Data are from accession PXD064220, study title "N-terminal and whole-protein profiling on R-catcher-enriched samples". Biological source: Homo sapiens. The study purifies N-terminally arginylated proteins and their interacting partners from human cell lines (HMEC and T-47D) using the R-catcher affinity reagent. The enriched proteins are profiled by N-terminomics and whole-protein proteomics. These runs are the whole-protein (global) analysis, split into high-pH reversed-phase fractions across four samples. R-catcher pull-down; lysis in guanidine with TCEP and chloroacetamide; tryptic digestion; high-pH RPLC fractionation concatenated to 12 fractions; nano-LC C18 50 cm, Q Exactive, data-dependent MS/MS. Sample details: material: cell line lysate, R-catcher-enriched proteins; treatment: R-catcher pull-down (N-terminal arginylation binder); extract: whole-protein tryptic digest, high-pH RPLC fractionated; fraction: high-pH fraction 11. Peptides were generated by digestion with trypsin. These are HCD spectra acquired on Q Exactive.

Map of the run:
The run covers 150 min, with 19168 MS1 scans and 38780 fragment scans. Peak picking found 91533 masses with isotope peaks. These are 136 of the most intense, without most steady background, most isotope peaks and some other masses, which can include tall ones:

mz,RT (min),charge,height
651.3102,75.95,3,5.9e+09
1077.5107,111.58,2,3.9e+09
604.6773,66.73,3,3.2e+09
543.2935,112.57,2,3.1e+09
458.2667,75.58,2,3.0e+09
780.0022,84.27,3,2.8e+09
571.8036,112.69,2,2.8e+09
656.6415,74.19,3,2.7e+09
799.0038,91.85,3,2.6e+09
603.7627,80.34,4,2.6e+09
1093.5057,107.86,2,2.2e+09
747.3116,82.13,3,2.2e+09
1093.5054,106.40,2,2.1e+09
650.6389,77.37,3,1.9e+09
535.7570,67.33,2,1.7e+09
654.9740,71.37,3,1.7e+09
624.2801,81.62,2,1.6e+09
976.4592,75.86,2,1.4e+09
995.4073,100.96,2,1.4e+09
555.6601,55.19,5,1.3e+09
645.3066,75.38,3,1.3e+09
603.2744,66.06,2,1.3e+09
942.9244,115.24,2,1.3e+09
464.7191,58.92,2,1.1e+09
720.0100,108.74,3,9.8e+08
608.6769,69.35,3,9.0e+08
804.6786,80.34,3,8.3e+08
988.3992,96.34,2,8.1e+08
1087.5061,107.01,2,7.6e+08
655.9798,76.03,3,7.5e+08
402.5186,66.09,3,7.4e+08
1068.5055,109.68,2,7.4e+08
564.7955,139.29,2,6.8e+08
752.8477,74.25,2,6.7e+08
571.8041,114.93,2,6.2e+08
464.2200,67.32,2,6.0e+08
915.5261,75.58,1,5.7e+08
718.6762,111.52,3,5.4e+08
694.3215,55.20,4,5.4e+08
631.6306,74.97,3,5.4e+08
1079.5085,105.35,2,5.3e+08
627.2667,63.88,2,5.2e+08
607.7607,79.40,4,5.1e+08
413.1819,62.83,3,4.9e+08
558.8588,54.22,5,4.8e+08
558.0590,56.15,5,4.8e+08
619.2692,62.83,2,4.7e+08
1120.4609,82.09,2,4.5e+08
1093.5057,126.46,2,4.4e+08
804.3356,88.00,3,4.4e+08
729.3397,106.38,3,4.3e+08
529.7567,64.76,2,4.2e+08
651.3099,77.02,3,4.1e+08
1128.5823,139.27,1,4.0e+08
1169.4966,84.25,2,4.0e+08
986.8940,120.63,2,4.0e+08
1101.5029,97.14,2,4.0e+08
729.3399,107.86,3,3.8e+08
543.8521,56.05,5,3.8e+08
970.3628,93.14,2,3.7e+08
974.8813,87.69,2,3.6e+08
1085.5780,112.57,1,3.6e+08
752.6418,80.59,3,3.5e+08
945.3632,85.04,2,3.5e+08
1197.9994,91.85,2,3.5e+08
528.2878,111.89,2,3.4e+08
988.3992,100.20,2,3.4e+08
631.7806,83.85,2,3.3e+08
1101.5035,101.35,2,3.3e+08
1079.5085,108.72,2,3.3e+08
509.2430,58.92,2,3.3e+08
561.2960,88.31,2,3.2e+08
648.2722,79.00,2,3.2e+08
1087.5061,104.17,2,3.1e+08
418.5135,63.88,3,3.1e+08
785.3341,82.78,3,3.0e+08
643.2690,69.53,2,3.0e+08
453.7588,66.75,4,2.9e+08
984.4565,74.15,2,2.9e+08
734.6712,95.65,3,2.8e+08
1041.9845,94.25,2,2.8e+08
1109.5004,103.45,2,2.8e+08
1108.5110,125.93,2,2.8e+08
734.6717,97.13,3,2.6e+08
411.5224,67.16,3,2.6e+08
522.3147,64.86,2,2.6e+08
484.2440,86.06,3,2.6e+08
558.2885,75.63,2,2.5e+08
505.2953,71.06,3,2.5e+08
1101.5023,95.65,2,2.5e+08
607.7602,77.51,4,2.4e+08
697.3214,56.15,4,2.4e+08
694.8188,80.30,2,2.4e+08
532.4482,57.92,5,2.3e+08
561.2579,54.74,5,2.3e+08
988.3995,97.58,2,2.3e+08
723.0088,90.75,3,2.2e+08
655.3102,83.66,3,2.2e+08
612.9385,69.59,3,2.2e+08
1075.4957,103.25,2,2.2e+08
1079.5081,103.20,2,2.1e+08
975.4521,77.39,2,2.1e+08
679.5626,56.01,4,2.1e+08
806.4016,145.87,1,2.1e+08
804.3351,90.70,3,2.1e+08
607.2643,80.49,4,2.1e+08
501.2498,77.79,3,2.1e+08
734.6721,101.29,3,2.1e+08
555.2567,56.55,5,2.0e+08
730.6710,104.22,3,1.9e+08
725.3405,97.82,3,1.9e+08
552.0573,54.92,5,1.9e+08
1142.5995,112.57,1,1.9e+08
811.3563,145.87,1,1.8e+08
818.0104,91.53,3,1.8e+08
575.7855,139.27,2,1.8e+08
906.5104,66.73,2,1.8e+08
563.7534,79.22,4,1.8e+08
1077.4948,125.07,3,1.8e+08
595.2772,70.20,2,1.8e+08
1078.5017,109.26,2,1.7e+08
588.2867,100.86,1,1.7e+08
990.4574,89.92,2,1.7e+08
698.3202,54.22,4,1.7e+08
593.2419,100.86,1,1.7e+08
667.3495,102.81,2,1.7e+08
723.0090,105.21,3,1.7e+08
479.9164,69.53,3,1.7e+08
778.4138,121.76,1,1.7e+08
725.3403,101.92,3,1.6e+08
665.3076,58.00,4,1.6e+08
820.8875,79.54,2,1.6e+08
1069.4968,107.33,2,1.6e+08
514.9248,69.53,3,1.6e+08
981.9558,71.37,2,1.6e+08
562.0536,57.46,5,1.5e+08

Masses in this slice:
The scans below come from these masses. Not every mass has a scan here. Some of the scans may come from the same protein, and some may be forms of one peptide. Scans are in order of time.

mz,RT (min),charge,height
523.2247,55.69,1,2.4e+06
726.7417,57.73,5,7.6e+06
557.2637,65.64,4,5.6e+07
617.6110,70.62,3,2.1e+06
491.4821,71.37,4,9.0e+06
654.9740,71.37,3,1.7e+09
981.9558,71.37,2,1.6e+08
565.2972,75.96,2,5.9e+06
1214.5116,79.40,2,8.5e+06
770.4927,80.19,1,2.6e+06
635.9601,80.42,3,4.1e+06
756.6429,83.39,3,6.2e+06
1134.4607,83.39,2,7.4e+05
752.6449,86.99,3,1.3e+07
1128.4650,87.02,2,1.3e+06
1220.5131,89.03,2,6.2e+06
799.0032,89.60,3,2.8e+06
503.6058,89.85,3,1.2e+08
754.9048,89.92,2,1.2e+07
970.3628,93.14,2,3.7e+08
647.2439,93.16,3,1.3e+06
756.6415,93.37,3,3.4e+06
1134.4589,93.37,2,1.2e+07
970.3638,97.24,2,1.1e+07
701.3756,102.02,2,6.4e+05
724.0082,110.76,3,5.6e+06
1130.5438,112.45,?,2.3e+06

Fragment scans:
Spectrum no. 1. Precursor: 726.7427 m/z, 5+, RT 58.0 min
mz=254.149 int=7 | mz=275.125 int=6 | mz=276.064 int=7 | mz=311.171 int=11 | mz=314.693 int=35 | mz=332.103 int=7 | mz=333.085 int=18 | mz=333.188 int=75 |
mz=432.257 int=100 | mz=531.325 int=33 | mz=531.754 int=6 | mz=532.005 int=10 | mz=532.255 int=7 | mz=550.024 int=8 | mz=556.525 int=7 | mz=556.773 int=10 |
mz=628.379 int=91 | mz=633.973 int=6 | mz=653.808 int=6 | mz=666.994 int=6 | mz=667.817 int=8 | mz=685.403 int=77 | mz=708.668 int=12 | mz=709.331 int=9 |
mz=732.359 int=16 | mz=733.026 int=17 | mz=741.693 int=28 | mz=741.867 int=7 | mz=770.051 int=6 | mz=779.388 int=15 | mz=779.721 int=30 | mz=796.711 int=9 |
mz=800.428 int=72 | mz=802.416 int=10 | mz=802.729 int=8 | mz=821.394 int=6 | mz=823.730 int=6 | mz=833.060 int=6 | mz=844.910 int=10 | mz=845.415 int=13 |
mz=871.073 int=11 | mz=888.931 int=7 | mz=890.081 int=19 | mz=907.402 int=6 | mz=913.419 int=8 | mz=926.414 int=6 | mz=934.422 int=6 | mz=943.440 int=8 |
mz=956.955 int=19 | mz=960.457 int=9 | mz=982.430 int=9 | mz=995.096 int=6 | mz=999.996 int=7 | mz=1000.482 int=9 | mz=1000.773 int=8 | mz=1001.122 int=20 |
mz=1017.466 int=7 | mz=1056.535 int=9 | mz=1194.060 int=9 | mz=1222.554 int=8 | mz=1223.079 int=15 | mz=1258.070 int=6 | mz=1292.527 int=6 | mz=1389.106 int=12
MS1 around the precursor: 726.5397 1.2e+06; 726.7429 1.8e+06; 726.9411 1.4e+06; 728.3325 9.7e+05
Fragment annotation:
333.188 → y3 +GTR
432.257 → y4 +V
531.325 → y5 +V
628.379 → y6 +P
314.693 → y6²⁺
685.403 → y7 +G
800.428 → y8 +N(deam)
960.457 → y9 +C(cam)
1017.466 → y10 +G
1292.527 → y12 +C(cam)D
956.955 → b16²⁺
708.668 → b18³⁺ +PN
741.693 → b19³⁺ +V
779.388 → b20³⁺ +I
871.073 → b22³⁺ +C(cam)D
890.081 → b23³⁺ +G
1000.773 → b26³⁺ +C(cam)N(deam)G
943.440 → y9-NH3
1389.106 → y25-NH3²⁺
254.149 → int(GPV)
276.064 → int(C(cam)D)
311.171 → int(PNV)
333.085 → int(C(cam)DG)
779.721 → b20³⁺ M+1
Peptide matches: {"DHRPPC(cam)AQEAPRNM(ox)VHPNVIC(cam)DGC(cam)N(deam)GPVVGTR via the M+2 peak": 0.85}
From: Sequestosome-1 (SQSTM1, Q13501)

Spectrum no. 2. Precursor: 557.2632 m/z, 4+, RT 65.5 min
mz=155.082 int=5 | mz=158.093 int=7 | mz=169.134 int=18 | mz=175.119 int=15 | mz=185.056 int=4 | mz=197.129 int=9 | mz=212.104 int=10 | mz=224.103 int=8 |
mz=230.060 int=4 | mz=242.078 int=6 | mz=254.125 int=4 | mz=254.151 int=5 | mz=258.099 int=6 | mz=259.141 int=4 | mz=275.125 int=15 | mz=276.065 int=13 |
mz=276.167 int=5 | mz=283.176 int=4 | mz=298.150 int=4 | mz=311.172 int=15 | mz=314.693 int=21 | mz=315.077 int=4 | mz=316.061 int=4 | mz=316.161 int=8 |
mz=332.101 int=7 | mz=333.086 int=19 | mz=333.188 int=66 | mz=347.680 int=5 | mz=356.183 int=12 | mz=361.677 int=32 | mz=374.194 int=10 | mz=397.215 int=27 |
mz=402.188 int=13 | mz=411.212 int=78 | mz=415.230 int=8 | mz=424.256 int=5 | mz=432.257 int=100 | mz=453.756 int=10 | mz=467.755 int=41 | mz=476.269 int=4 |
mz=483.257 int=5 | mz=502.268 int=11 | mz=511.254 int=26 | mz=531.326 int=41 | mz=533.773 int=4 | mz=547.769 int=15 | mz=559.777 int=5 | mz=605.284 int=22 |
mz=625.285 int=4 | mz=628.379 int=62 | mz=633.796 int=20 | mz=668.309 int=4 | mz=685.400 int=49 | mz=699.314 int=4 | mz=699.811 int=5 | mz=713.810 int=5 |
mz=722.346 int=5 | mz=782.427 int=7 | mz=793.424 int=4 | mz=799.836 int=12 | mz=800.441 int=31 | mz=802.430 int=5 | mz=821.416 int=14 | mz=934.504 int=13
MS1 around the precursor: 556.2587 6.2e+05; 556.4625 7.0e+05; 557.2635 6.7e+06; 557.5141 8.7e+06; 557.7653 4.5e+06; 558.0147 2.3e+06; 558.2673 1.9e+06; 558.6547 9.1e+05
Fragment annotation: none
Peptide matches: unassigned

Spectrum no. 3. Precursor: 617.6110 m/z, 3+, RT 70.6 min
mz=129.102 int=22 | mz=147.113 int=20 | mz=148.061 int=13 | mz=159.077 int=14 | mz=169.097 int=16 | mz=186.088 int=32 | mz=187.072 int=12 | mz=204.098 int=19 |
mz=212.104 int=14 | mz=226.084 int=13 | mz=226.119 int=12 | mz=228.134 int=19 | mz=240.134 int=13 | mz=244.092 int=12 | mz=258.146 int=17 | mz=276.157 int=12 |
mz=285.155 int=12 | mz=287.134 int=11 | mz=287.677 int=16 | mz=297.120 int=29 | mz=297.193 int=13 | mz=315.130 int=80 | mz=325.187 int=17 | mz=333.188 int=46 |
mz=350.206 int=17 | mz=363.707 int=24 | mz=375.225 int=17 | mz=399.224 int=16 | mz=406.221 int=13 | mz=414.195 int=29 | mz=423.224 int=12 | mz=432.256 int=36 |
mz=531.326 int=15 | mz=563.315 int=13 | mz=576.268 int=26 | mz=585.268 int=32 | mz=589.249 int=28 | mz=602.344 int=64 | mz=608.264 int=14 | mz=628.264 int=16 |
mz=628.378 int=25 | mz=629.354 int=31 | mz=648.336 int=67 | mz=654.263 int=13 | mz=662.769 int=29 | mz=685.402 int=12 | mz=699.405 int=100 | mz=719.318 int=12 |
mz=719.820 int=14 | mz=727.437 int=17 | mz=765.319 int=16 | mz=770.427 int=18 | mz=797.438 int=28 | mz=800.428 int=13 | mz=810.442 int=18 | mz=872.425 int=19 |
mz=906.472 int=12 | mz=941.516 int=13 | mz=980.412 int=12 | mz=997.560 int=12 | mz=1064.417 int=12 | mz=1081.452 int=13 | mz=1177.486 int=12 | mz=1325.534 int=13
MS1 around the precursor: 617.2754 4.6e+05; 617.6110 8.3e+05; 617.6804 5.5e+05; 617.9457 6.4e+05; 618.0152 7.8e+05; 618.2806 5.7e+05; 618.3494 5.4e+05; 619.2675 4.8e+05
Fragment annotation: none
Peptide matches: none found

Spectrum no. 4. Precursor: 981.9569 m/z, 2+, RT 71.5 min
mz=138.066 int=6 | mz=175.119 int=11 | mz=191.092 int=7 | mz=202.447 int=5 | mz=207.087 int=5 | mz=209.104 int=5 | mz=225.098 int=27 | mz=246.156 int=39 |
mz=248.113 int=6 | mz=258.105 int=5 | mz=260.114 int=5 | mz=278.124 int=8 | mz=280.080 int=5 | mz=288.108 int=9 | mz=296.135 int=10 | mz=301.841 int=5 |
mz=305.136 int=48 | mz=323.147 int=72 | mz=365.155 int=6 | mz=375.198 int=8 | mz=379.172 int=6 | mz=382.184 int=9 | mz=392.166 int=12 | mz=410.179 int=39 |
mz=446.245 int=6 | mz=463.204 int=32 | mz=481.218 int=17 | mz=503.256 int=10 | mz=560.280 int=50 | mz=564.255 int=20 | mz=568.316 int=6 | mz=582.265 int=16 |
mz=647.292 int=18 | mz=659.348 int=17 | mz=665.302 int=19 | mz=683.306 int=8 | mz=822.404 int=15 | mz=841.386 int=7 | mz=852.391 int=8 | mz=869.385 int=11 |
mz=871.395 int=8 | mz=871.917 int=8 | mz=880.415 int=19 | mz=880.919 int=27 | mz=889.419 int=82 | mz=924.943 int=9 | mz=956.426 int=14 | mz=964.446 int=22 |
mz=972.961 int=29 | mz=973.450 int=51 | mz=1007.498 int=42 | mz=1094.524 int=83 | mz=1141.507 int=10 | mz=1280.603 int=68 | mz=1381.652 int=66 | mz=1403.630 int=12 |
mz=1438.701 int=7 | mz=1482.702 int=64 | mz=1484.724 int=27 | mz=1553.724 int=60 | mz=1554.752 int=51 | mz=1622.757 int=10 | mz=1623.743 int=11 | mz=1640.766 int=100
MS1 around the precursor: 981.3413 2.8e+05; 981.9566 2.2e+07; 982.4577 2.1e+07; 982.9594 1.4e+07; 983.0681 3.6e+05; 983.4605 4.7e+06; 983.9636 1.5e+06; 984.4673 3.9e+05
Fragment annotation:
175.119 → y1 +R
246.156 → y2 +A
375.198 → y3 +E
503.256 → y5 +GA
560.280 → y6 +G
659.348 → y7 +V
822.404 → y8 +Y
1007.498 → y10 +GQ
1094.524 → y11 +S
1280.603 → y12 +W
1381.652 → y13 +T
1482.702 → y14 +T
1553.724 → y15 +A
1640.766 → y16 +S
889.419 → y17²⁺ +H
924.943 → y18²⁺ +A
323.147 → b3 +NAH
410.179 → b4 +S
481.218 → b5 +A
582.265 → b6 +T
683.306 → b7 +T
869.385 → b8 +W
956.426 → b9 +S
1141.507 → b11 +GQ
1403.630 → b13 +YV
1622.757 → y16-H2O
1623.743 → y16-NH3
880.415 → y17-H2O²⁺
305.136 → b3-H2O
392.166 → b4-H2O
463.204 → b5-H2O
564.255 → b6-H2O
665.302 → b7-H2O
382.184 → a4
972.961 → p-H2O²⁺
973.450 → p-NH3²⁺
207.087 → int(HS-H2O)
209.104 → int(AH)
225.098 → int(HS)
278.124 → int(AHS-H2O)
296.135 → int(AHS)
880.919 → y17-H2O²⁺ M+1
Peptide matches: {"NAHSATTWSGQYVGGAEAR": 0.99}
From: Streptavidin (P22629, Streptomyces avidinii), a common contaminant

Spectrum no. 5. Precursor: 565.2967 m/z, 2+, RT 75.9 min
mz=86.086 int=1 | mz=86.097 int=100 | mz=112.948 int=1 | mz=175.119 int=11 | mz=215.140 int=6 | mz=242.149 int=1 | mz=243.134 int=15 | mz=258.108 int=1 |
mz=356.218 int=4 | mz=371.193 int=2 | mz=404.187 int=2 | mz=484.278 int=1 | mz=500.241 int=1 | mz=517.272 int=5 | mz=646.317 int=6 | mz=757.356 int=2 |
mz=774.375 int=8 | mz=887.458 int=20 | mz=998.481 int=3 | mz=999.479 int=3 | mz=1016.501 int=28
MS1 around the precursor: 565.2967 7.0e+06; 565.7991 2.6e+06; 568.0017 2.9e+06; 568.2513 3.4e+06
Fragment annotation: none
Peptide matches: not identified

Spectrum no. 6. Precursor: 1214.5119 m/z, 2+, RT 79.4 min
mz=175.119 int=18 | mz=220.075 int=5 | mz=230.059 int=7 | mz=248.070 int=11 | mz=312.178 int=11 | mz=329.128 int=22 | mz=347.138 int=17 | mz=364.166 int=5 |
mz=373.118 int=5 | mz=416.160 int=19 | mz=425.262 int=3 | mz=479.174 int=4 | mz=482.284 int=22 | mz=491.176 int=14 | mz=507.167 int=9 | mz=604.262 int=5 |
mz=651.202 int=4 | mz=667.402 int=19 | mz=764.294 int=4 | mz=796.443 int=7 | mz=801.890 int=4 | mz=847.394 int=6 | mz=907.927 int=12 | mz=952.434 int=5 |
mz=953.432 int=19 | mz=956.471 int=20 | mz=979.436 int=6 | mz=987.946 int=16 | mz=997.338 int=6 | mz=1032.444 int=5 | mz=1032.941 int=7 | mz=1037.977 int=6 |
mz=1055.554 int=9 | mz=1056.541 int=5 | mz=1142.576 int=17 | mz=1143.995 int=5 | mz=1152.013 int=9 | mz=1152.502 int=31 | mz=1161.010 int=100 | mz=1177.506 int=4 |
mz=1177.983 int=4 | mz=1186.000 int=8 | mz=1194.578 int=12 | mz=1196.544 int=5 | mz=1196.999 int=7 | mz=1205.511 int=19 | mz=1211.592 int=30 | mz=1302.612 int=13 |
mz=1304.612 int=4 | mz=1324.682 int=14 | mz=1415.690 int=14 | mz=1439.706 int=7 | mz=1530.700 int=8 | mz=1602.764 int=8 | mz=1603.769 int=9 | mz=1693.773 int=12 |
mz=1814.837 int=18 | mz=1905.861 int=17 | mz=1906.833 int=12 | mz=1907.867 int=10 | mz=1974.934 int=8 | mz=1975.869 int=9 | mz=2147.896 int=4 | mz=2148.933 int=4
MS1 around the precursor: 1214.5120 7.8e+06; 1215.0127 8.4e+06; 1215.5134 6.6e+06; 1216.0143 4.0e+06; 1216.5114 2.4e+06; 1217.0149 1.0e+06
Fragment annotation:
175.119 → y1 +R
312.178 → y2 +H
425.262 → y3 +L
482.284 → y4 +G
667.402 → y6 +GK
796.443 → y7 +E
956.471 → y8 +C(cam)
1142.576 → y10 +SV
1302.612 → y11 +C(cam)
1415.690 → y12 +L
1693.773 → y14 +YD
847.394 → y14²⁺
248.070 → b2 +C(cam)S
347.138 → b3 +V
507.167 → b4 +C(cam)
952.434 → y16-H2O²⁺
1032.444 → y17-H2O²⁺
1032.941 → y17-NH3²⁺
230.059 → b2-H2O
329.128 → b3-H2O
220.075 → a2
479.174 → a4
1205.511 → p-H2O²⁺
Peptide matches: {"C(cam)SVC(cam)P(ox)DYDLC(cam)SVC(cam)EGKGLHR": 0.75}
From: Sequestosome-1 (SQSTM1, Q13501), if the peptide is right

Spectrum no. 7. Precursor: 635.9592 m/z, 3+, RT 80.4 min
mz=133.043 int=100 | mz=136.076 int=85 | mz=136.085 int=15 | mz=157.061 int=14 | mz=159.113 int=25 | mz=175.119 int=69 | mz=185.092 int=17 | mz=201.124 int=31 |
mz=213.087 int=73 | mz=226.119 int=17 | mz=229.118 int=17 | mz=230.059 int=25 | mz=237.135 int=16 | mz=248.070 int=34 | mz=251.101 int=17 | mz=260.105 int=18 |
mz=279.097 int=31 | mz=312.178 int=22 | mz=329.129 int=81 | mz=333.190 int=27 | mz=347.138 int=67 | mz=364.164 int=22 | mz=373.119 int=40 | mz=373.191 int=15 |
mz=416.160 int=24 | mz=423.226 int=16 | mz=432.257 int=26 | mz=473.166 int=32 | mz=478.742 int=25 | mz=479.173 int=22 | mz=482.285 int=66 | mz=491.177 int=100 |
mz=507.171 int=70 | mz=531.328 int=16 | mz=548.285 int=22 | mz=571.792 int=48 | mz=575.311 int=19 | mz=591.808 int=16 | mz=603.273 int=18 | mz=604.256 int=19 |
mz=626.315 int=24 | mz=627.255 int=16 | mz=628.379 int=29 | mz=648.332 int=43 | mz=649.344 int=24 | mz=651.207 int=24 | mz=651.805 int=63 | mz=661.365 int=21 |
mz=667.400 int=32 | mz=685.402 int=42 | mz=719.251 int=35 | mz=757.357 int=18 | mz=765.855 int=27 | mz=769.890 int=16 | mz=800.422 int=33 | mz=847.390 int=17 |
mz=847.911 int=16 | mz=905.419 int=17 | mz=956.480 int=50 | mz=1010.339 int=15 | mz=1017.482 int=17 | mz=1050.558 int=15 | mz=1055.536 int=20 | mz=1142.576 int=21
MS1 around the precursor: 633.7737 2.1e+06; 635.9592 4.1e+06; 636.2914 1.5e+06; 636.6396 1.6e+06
Fragment annotation:
175.119 → y1 +R
312.178 → y2 +H
482.285 → y4 +GL
667.400 → y6 +GK
956.480 → y8 +C(cam)E
478.742 → y8²⁺
1055.536 → y9 +V
1142.576 → y10 +S
571.792 → y10²⁺
651.805 → y11²⁺ +C(cam)
765.855 → y13²⁺ +DL
847.390 → y14²⁺ +Y
213.087 → b2 +PD
491.177 → b4 +YD
604.256 → b5 +L
757.357 → y13-NH3²⁺
473.166 → b4-H2O
185.092 → a2
329.129 → int(C(cam)SV-H2O)
347.138 → int(C(cam)SV)
507.171 → int(C(cam)SVC(cam))
133.043 → immonium C(cam)
136.076 → immonium Y
Peptide matches: {"PDYDLC(cam)SVC(cam)EGKGLHR": 0.99}
From: Sequestosome-1 (SQSTM1, Q13501)

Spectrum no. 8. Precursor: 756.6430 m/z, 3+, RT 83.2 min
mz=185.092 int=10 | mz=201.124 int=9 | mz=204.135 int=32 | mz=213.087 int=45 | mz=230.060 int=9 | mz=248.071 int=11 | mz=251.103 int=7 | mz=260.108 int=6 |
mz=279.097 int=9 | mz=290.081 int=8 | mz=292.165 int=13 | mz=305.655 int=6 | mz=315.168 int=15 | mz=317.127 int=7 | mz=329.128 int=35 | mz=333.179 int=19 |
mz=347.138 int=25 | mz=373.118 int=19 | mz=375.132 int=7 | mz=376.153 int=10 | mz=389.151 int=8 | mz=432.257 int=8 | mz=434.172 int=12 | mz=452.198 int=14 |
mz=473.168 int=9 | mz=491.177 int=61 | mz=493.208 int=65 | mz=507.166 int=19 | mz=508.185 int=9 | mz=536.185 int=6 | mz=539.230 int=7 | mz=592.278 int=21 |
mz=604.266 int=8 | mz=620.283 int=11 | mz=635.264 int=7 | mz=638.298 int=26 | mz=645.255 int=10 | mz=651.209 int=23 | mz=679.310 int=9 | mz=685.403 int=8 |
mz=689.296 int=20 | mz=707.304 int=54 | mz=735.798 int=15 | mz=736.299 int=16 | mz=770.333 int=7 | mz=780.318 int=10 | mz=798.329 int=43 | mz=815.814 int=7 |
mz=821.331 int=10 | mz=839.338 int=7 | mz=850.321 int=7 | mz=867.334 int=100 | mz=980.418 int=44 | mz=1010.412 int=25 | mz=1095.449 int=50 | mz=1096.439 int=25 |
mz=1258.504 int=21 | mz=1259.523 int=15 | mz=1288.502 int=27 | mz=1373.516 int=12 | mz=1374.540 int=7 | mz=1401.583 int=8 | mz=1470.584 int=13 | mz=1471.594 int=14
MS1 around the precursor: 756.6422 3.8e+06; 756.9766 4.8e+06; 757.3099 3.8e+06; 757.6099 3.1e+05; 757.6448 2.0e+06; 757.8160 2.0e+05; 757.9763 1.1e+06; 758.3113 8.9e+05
Fragment annotation:
204.135 → y2 +GK
333.179 → y3 +E
493.208 → y4 +C(cam)
592.278 → y5 +V
707.304 → y6 +S(fo)
867.334 → y7 +C(cam)
434.172 → y7²⁺
980.418 → y8 +L
1095.449 → y9 +D
1258.504 → y10 +Y
1470.584 → y12 +PD
735.798 → y12²⁺
815.814 → y13²⁺ +C(cam)
292.165 → b2 +YK
452.198 → b3 +C(cam)
539.230 → b4 +S
638.298 → b5 +V
798.329 → b6 +C(cam)
1010.412 → b8 +PD
1288.502 → b10 +YD
1401.583 → b11 +L
315.168 → y3-H2O
689.296 → y6-H2O
620.283 → b5-H2O
780.318 → b6-H2O
770.333 → a6
185.092 → int(PD-CO)
213.087 → int(PD)
230.060 → int(C(cam)S-H2O)
248.071 → int(C(cam)S)
251.103 → int(DY-CO)
260.108 → int(VC(cam))
279.097 → int(DY)
290.081 → int(C(cam)E)
329.128 → int(C(cam)SV-H2O)
347.138 → int(C(cam)SV)
373.118 → int(C(cam)PD)
375.132 → int(C(cam)S(fo)V)
376.153 → int(PDY)
389.151 → int(DLC(cam))
491.177 → int(PDYD)
507.166 → int(C(cam)SVC(cam))
536.185 → int(C(cam)PDY)
604.266 → int(PDYDL)
736.299 → y12²⁺ M+1
1471.594 → y12 M+1
Peptide matches: {"YKC(cam)SVC(cam)PDYDLC(cam)S(fo)VC(cam)EGK": 0.90}
From: Sequestosome-1 (SQSTM1, Q13501)

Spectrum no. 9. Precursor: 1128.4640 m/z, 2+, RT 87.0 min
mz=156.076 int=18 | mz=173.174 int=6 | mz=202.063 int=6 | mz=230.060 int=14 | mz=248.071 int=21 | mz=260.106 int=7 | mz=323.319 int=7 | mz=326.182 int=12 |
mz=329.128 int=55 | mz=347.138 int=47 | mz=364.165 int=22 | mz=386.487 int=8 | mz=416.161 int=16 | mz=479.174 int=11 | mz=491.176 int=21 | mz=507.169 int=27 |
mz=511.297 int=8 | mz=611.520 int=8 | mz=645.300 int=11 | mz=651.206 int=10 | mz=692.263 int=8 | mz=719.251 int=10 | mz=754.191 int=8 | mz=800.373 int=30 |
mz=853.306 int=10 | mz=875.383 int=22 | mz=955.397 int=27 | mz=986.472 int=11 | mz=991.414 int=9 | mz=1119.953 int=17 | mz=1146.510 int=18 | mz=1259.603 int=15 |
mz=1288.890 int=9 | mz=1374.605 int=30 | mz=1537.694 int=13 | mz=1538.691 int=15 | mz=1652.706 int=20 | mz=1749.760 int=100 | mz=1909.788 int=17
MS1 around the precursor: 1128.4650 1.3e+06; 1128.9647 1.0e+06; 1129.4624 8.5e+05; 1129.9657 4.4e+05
Fragment annotation:
156.076 → y1 +H
326.182 → y3 +GL
511.297 → y5 +GK
800.373 → y7 +C(cam)E
986.472 → y9 +SV
1146.510 → y10 +C(cam)
1374.605 → y12 +DL
1537.694 → y13 +Y
1652.706 → y14 +D
1749.760 → y15 +P
875.383 → y15²⁺
1909.788 → y16 +C(cam)
955.397 → y16²⁺
248.071 → b2 +C(cam)S
347.138 → b3 +V
507.169 → b4 +C(cam)
719.251 → b6 +PD
230.060 → b2-H2O
329.128 → b3-H2O
479.174 → a4
1119.953 → p-NH3²⁺
260.106 → int(VC(cam))
491.176 → int(PDYD)
1538.691 → y13 M+1
Peptide matches: {"C(cam)SVC(cam)PDYDLC(cam)SVC(cam)EGKGLH": 0.99}
From: Sequestosome-1 (SQSTM1, Q13501)

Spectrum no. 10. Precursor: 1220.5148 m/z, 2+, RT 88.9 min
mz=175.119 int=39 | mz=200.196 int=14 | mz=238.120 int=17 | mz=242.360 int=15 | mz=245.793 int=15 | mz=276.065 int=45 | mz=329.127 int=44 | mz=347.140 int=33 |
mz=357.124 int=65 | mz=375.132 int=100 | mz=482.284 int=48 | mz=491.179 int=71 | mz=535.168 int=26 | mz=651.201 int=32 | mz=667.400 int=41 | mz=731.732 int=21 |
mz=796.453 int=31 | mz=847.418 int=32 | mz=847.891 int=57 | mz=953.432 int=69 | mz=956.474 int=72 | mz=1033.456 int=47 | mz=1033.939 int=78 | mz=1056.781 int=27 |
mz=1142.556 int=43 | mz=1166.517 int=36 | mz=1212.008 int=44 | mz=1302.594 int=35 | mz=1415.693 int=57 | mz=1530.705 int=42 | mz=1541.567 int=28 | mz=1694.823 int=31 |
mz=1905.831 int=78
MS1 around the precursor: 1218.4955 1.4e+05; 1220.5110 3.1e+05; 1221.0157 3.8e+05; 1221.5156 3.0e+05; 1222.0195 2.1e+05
Compared with scan 7, the neutral mass is about 534.16 Da heavier. The peaks in common include scan 7's y1, y4, y6, y8 and y10.
Fragment annotation:
175.119 → y1 +R
482.284 → y4 +GLH
667.400 → y6 +GK
796.453 → y7 +E
956.474 → y8 +C(cam)
1142.556 → y10 +SV
1302.594 → y11 +C(cam)
1415.693 → y12 +L
1530.705 → y13 +D
1905.831 → y16 +PDY
953.432 → y16²⁺
1033.456 → y17²⁺ +C(cam)
276.065 → b2 +(fo)-C(cam)S
375.132 → b3 +V
535.168 → b4 +C(cam)
357.124 → b3-H2O
347.140 → a3
1212.008 → p-NH3²⁺
491.179 → int(PDYD)
Peptide matches: {"(fo)-C(cam)SVC(cam)PDYDLC(cam)SVC(cam)EGKGLHR": 0.50, "C(cam)S(fo)VC(cam)PDYDLC(cam)SVC(cam)EGKGLHR": 0.35}
From: Sequestosome-1 (SQSTM1, Q13501)

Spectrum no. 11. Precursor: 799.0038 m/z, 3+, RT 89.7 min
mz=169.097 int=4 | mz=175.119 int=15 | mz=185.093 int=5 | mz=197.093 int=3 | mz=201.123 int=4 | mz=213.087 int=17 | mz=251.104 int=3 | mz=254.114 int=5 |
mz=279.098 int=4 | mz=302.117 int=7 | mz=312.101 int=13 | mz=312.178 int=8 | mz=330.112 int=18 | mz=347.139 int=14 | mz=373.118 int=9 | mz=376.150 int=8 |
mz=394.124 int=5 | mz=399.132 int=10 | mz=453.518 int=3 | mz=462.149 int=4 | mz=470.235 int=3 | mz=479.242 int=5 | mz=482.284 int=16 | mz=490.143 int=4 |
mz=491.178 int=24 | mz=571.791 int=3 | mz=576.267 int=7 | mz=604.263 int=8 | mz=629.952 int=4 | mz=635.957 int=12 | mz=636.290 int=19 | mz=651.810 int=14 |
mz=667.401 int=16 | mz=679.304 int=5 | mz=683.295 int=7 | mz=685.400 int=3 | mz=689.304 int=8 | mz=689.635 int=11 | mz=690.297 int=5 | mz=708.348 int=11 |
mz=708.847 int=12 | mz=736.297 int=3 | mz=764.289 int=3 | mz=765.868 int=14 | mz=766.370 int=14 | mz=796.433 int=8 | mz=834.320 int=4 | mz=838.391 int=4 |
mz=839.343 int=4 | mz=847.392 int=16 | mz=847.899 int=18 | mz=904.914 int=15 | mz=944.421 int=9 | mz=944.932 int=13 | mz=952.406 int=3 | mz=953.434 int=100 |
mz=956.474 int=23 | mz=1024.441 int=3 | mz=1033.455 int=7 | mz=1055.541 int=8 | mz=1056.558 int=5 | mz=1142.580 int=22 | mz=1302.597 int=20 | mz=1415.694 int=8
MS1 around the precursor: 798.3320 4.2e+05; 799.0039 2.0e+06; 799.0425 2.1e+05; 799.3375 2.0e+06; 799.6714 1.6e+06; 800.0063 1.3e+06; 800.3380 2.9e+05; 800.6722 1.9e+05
Against scan 7, the neutral mass is about 489.13 Da heavier. Recurring here: that scan's y6, y8, y9, y10, y10²⁺, y11²⁺, y13²⁺ and y14²⁺.
Fragment annotation:
175.119 → y1 +R
312.178 → y2 +H
482.284 → y4 +GL
667.401 → y6 +GK
956.474 → y8 +C(cam)E
1055.541 → y9 +V
1142.580 → y10 +S
571.791 → y10²⁺
1302.597 → y11 +C(cam)
651.810 → y11²⁺
1415.694 → y12 +L
708.348 → y12²⁺
765.868 → y13²⁺ +D
847.392 → y14²⁺ +Y
904.914 → y15²⁺ +D
953.434 → y16²⁺ +P
1033.455 → y17²⁺ +C(cam)
689.304 → y17³⁺
330.112 → b3 +C(pyrocam)SV
490.143 → b4 +C(cam)
838.391 → y14-H2O²⁺
944.421 → y16-H2O²⁺
944.932 → y16-NH3²⁺
1024.441 → y17-H2O²⁺
312.101 → b3-H2O
302.117 → a3
462.149 → a4
185.093 → int(PD-CO)
213.087 → int(PD)
251.104 → int(DY-CO)
279.098 → int(DY)
347.139 → int(SVC(cam))
373.118 → int(C(cam)PD)
376.150 → int(PDY)
394.124 → int(DYD)
491.178 → int(PDYD)
604.263 → int(PDYDL)
764.289 → int(PDYDLC(cam))
689.635 → y17³⁺ M+1
708.847 → y12²⁺ M+1
766.370 → y13²⁺ M+1
847.899 → y14²⁺ M+1
Peptide matches: {"C(pyrocam)SVC(cam)PDYDLC(cam)SVC(cam)EGKGLHR": 0.70}
From: Sequestosome-1 (SQSTM1, Q13501), if the peptide is right

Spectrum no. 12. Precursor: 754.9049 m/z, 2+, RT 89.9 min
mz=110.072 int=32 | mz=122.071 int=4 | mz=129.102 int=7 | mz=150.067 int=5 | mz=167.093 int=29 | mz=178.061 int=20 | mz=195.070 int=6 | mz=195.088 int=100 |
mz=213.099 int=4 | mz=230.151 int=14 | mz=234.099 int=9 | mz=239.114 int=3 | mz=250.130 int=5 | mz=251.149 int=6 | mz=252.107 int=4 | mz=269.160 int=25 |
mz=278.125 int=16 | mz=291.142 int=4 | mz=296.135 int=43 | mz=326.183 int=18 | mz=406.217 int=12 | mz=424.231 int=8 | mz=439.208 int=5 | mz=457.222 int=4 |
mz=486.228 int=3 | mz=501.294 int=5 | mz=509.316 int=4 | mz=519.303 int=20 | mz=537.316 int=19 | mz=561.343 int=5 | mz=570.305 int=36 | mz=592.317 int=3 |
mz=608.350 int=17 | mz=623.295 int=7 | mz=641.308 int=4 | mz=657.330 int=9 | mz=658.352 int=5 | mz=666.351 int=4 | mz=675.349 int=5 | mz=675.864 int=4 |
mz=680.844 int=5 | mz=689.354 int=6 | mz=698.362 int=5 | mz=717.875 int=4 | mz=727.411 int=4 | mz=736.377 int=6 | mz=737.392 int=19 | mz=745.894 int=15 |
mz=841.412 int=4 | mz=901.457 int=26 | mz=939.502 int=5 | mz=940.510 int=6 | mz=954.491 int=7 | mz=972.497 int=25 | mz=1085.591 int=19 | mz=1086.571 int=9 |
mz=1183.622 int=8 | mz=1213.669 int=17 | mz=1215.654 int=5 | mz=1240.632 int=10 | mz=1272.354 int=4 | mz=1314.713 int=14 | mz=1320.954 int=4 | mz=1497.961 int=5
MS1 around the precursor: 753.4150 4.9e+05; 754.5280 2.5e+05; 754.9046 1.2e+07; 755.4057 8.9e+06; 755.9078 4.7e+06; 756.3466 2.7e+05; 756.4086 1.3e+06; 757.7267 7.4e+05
Fragment annotation:
269.160 → y2 +HL
326.183 → y3 +G
570.305 → y5 +PF
657.330 → y6 +S
901.457 → y8 +FP
972.497 → y9 +A
1085.591 → y10 +L
1213.669 → y11 +K
1314.713 → y12 +T
195.088 → b2 +GH
296.135 → b3 +T
424.231 → b4 +K
537.316 → b5 +L
608.350 → b6 +A
939.502 → b9 +FPS
1183.622 → b11 +PF
592.317 → b11²⁺
1240.632 → b12 +G
689.354 → b13²⁺ +H
251.149 → y2-H2O
736.377 → y7-H2O
954.491 → y9-H2O
717.875 → y13-NH3²⁺
278.125 → b3-H2O
406.217 → b4-H2O
519.303 → b5-H2O
680.844 → b13-NH3²⁺
167.093 → a2
509.316 → a5
745.894 → p-H2O²⁺
230.151 → int(TK)
239.114 → int(HT)
439.208 → int(PFGH)
623.295 → int(PSPFGH)
110.072 → immonium H
Peptide matches: {"GHTKLAFPSPFGHL": 0.99}
From: Sequestosome-1 (SQSTM1, Q13501)

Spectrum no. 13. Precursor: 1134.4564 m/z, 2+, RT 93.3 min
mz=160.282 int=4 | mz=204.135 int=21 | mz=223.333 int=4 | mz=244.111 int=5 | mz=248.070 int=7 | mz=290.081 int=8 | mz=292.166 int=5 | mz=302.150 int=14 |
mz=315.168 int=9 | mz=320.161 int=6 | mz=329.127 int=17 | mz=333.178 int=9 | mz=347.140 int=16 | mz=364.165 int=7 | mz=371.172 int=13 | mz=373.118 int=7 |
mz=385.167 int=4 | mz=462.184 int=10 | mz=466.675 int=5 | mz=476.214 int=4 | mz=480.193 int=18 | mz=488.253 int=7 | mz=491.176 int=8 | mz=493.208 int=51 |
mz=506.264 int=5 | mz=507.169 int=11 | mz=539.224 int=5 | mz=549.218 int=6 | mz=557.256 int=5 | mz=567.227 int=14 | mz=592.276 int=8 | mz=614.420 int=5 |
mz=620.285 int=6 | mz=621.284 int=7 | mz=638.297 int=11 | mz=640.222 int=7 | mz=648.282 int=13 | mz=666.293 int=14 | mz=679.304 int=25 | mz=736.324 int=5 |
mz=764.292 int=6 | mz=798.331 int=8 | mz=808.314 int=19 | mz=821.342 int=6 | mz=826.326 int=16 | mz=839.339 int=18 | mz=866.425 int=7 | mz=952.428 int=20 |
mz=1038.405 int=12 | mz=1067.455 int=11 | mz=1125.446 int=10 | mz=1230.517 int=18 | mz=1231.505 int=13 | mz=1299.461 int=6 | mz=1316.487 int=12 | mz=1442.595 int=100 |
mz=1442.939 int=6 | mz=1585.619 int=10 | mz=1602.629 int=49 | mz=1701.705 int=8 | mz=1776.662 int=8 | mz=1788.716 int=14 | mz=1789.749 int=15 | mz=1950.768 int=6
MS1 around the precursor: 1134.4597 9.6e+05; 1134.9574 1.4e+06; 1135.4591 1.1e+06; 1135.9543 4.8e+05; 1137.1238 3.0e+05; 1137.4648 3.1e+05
Same neutral mass as scan 8, in a different charge state, but 10 min later. A modification may sit on another residue here, which would move the fragments between the two sites. The peaks in common include scan 8's y2, y3, y4 and y5.
Fragment annotation:
204.135 → y2 +GK
333.178 → y3 +E
493.208 → y4 +C(cam)
592.276 → y5 +V
679.304 → y6 +S
839.339 → y7 +C(cam)
952.428 → y8 +L
1067.455 → y9 +D
1230.517 → y10 +Y
1442.595 → y12 +PD
1602.629 → y13 +C(cam)
1701.705 → y14 +V
1788.716 → y15 +S
320.161 → b2 +(fo)-YK
480.193 → b3 +C(cam)
567.227 → b4 +S
666.293 → b5 +V
826.326 → b6 +C(cam)
1038.405 → b8 +PD
1316.487 → b10 +YD
315.168 → y3-H2O
302.150 → b2-H2O
462.184 → b3-H2O
549.218 → b4-H2O
648.282 → b5-H2O
808.314 → b6-H2O
1299.461 → b10-NH3
292.166 → a2
638.297 → a5
798.331 → a6
1125.446 → p-H2O²⁺
248.070 → int(C(cam)S)
290.081 → int(C(cam)E)
329.127 → int(C(cam)SV-H2O)
347.140 → int(C(cam)SV)
373.118 → int(C(cam)PD)
491.176 → int(PDYD)
507.169 → int(C(cam)SVC(cam))
764.292 → int(PDYDLC(cam))
Peptide matches: {"(fo)-YKC(cam)SVC(cam)PDYDLC(cam)SVC(cam)EGK": 0.90}
From: Sequestosome-1 (SQSTM1, Q13501)

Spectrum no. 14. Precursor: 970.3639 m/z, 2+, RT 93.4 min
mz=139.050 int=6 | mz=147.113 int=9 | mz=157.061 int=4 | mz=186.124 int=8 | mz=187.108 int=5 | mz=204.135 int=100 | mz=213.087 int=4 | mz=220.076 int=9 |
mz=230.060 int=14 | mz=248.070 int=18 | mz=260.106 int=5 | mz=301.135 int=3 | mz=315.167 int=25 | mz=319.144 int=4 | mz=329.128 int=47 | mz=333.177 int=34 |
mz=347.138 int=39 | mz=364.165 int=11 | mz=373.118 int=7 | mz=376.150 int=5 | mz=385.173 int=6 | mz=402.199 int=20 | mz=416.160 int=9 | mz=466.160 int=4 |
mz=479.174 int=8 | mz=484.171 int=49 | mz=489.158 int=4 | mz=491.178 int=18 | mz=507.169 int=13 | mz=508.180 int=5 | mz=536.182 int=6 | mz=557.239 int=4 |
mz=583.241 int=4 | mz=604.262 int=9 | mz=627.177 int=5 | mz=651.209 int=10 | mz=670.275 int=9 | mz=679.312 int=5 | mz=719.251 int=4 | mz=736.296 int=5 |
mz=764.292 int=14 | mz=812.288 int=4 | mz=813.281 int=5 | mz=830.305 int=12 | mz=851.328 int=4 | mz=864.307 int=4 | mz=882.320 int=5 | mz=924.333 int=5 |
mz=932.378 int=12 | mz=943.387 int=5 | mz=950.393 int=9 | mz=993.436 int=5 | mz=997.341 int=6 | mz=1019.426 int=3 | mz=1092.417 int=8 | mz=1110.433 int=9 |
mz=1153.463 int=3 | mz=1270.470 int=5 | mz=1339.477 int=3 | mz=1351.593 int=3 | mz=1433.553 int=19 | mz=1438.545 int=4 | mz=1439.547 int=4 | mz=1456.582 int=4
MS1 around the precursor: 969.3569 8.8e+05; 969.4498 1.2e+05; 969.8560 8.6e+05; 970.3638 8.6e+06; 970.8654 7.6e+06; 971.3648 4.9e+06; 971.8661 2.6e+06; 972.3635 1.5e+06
Compared with scan 9, this peptide measures about 316.20 Da lighter. Recurring here: scan 9's b2, b3, b4 and b6. Shifted by that mass: that scan's y7 to 484.171 (y4 here), y9 to 670.275 (y6 here), y10 to 830.305 (y7 here), y15 to 1433.553 (y12 here).
Fragment annotation:
147.113 → y1 +K
204.135 → y2 +G
333.177 → y3 +E
484.171 → y4 +C(triox)
583.241 → y5 +V
670.275 → y6 +S
830.305 → y7 +C(cam)
943.387 → y8 +L
1433.553 → y12
248.070 → b2 +C(cam)S
347.138 → b3 +V
507.169 → b4 +C(cam)
719.251 → b6 +PD
882.320 → b7 +Y
997.341 → b8 +D
1110.433 → b9 +L
1270.470 → b10 +C(cam)
186.124 → y2-H2O
187.108 → y2-NH3
315.167 → y3-H2O
466.160 → y4-H2O
812.288 → y7-H2O
813.281 → y7-NH3
230.060 → b2-H2O
329.128 → b3-H2O
489.158 → b4-H2O
864.307 → b7-H2O
1092.417 → b9-H2O
1339.477 → b11-H2O
1438.545 → b12-H2O
220.076 → a2
319.144 → a3
479.174 → a4
213.087 → int(PD)
260.106 → int(VC(cam))
373.118 → int(C(cam)PD)
376.150 → int(PDY)
491.178 → int(PDYD)
536.182 → int(C(cam)PDY)
604.262 → int(PDYDL)
764.292 → int(PDYDLC(cam))
1439.547 → b12-H2O M+1
Peptide matches: {"C(cam)SVC(cam)PDYDLC(cam)SVC(triox)EGK": 0.90}
From: Sequestosome-1 (SQSTM1, Q13501)

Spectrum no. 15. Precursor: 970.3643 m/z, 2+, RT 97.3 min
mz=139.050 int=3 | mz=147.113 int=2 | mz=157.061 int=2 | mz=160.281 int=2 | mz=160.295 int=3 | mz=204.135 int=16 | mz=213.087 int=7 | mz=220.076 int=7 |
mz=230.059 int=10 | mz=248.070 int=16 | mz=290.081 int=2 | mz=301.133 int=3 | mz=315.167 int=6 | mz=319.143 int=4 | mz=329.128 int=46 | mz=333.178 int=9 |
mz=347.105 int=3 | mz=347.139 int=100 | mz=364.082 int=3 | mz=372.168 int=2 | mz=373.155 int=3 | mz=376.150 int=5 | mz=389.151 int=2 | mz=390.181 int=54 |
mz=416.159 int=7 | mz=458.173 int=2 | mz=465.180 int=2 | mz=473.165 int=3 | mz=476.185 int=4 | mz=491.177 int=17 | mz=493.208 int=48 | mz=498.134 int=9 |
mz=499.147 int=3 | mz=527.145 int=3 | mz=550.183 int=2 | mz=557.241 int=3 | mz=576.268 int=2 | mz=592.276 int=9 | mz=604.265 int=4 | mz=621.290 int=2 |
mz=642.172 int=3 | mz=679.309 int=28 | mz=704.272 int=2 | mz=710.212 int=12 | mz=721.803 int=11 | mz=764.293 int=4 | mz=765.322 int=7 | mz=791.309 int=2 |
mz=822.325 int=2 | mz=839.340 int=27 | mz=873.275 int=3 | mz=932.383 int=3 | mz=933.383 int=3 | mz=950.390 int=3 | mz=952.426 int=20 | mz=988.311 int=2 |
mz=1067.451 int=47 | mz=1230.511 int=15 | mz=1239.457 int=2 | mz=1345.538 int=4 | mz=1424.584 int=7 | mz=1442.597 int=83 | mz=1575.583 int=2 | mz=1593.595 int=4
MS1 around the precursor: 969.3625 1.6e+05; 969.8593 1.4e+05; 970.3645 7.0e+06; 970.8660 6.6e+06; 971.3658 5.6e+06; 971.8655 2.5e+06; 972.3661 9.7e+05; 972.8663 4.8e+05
Same precursor as scan 14, but 4 min later. A modification may sit on another residue here, which would move the fragments between the two sites. Recurring here: scan 14's b2, b3, y1, y2 and y3.
Fragment annotation:
147.113 → y1 +K
204.135 → y2 +G
333.178 → y3 +E
493.208 → y4 +C(cam)
592.276 → y5 +V
679.309 → y6 +S
839.340 → y7 +C(cam)
952.426 → y8 +L
1067.451 → y9 +D
1230.511 → y10 +Y
1345.538 → y11 +D
1442.597 → y12 +P
721.803 → y12²⁺
1593.595 → y13 +C(triox)
248.070 → b2 +C(cam)S
347.139 → b3 +V
498.134 → b4 +C(triox)
710.212 → b6 +PD
873.275 → b7 +Y
988.311 → b8 +D
315.167 → y3-H2O
476.185 → y4-NH3
1424.584 → y12-H2O
1575.583 → y13-H2O
230.059 → b2-H2O
329.128 → b3-H2O
220.076 → a2
319.143 → a3
213.087 → int(PD)
290.081 → int(C(cam)E)
347.105 → int(C(cam)EG)
364.082 → int(C(triox)PD)
376.150 → int(PDY)
389.151 → int(DLC(cam))
491.177 → int(PDYD)
527.145 → int(C(triox)PDY)
604.265 → int(PDYDL)
764.293 → int(PDYDLC(cam))
Peptide matches: {"C(cam)SVC(triox)PDYDLC(cam)SVC(cam)EGK": 0.90}
From: Sequestosome-1 (SQSTM1, Q13501)

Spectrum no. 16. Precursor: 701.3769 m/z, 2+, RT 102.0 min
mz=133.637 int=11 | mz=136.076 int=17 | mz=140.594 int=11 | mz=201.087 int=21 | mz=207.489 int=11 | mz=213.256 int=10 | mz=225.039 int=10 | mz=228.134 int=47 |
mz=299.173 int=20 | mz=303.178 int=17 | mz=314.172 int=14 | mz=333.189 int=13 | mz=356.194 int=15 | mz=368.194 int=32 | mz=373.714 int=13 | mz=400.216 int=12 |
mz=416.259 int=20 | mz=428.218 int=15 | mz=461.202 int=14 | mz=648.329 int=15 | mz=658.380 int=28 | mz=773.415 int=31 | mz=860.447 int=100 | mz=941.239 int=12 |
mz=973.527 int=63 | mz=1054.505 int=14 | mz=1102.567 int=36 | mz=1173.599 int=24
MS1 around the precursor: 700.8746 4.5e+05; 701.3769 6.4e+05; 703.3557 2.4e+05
Fragment annotation: none
Peptide matches: unidentified

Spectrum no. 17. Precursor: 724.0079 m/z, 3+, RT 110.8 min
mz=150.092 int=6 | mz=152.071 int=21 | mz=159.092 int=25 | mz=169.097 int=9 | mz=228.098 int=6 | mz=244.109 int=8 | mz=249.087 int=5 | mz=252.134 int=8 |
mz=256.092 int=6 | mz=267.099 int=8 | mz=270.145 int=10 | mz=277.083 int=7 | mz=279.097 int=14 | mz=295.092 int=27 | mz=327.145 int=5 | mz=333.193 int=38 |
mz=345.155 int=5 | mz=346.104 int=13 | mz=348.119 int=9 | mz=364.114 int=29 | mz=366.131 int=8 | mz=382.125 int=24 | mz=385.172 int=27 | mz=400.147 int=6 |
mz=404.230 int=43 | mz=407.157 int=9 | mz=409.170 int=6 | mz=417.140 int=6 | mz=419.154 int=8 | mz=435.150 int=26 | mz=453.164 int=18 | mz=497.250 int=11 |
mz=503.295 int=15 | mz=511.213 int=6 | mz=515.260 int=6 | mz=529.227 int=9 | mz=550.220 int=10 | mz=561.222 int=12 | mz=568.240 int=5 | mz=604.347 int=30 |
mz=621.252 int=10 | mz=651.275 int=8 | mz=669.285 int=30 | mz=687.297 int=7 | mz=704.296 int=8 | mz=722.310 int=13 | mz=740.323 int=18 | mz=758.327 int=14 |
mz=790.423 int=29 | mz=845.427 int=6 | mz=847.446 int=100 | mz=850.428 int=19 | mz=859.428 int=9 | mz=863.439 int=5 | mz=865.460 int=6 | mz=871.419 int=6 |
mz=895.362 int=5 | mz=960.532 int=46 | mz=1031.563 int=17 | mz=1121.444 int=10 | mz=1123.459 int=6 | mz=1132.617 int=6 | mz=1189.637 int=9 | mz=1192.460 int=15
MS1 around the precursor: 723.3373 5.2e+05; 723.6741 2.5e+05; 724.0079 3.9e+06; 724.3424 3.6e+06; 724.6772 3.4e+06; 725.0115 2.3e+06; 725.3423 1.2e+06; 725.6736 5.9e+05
Fragment annotation: none
Peptide matches: no confident match

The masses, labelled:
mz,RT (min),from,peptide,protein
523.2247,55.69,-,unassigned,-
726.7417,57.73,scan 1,DHRPPC(cam)AQEAPRNM(ox)VHPNVIC(cam)DGC(cam)N(deam)GPVVGTR via the M+2 peak,SQSTM1
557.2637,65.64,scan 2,unassigned,-
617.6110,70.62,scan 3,unassigned,-
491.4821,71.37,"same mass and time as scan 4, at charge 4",NAHSATTWSGQYVGGAEAR,"Streptavidin (P22629) of Streptomyces avidinii, a contaminant"
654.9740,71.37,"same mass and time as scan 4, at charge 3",NAHSATTWSGQYVGGAEAR,"Streptavidin (P22629) of Streptomyces avidinii, a contaminant"
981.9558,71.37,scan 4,NAHSATTWSGQYVGGAEAR,"Streptavidin (P22629) of Streptomyces avidinii, a contaminant"
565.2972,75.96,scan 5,unassigned,-
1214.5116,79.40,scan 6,C(cam)SVC(cam)P(ox)DYDLC(cam)SVC(cam)EGKGLHR (uncertain),"SQSTM1, if the peptide is right"
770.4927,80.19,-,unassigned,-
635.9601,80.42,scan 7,PDYDLC(cam)SVC(cam)EGKGLHR,SQSTM1
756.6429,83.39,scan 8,YKC(cam)SVC(cam)PDYDLC(cam)S(fo)VC(cam)EGK,SQSTM1
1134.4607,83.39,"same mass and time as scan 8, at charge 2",YKC(cam)SVC(cam)PDYDLC(cam)S(fo)VC(cam)EGK,SQSTM1
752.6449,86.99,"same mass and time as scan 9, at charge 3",C(cam)SVC(cam)PDYDLC(cam)SVC(cam)EGKGLH,SQSTM1
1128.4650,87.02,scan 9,C(cam)SVC(cam)PDYDLC(cam)SVC(cam)EGKGLH,SQSTM1
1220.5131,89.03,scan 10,(fo)-C(cam)SVC(cam)PDYDLC(cam)SVC(cam)EGKGLHR (site uncertain),SQSTM1
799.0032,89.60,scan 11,C(pyrocam)SVC(cam)PDYDLC(cam)SVC(cam)EGKGLHR (uncertain),"SQSTM1, if the peptide is right"
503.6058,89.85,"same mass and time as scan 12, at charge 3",GHTKLAFPSPFGHL,SQSTM1
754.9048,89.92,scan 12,GHTKLAFPSPFGHL,SQSTM1
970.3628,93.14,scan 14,C(cam)SVC(cam)PDYDLC(cam)SVC(triox)EGK,SQSTM1
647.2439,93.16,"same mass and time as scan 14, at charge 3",C(cam)SVC(cam)PDYDLC(cam)SVC(triox)EGK,SQSTM1
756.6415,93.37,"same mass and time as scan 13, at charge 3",(fo)-YKC(cam)SVC(cam)PDYDLC(cam)SVC(cam)EGK,SQSTM1
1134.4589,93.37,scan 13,(fo)-YKC(cam)SVC(cam)PDYDLC(cam)SVC(cam)EGK,SQSTM1
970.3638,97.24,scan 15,C(cam)SVC(triox)PDYDLC(cam)SVC(cam)EGK,SQSTM1
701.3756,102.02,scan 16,unassigned,-
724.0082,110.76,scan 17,unassigned,-
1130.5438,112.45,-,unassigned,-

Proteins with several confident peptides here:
- Scans 1, 7, 8, 9, 10, 12, 13, 14 and 15: 7 peptides of Sequestosome-1 (SQSTM1, Q13501). These scans cover residues 108-175 of its 440 residues. Scans 6 and 11 may belong here too.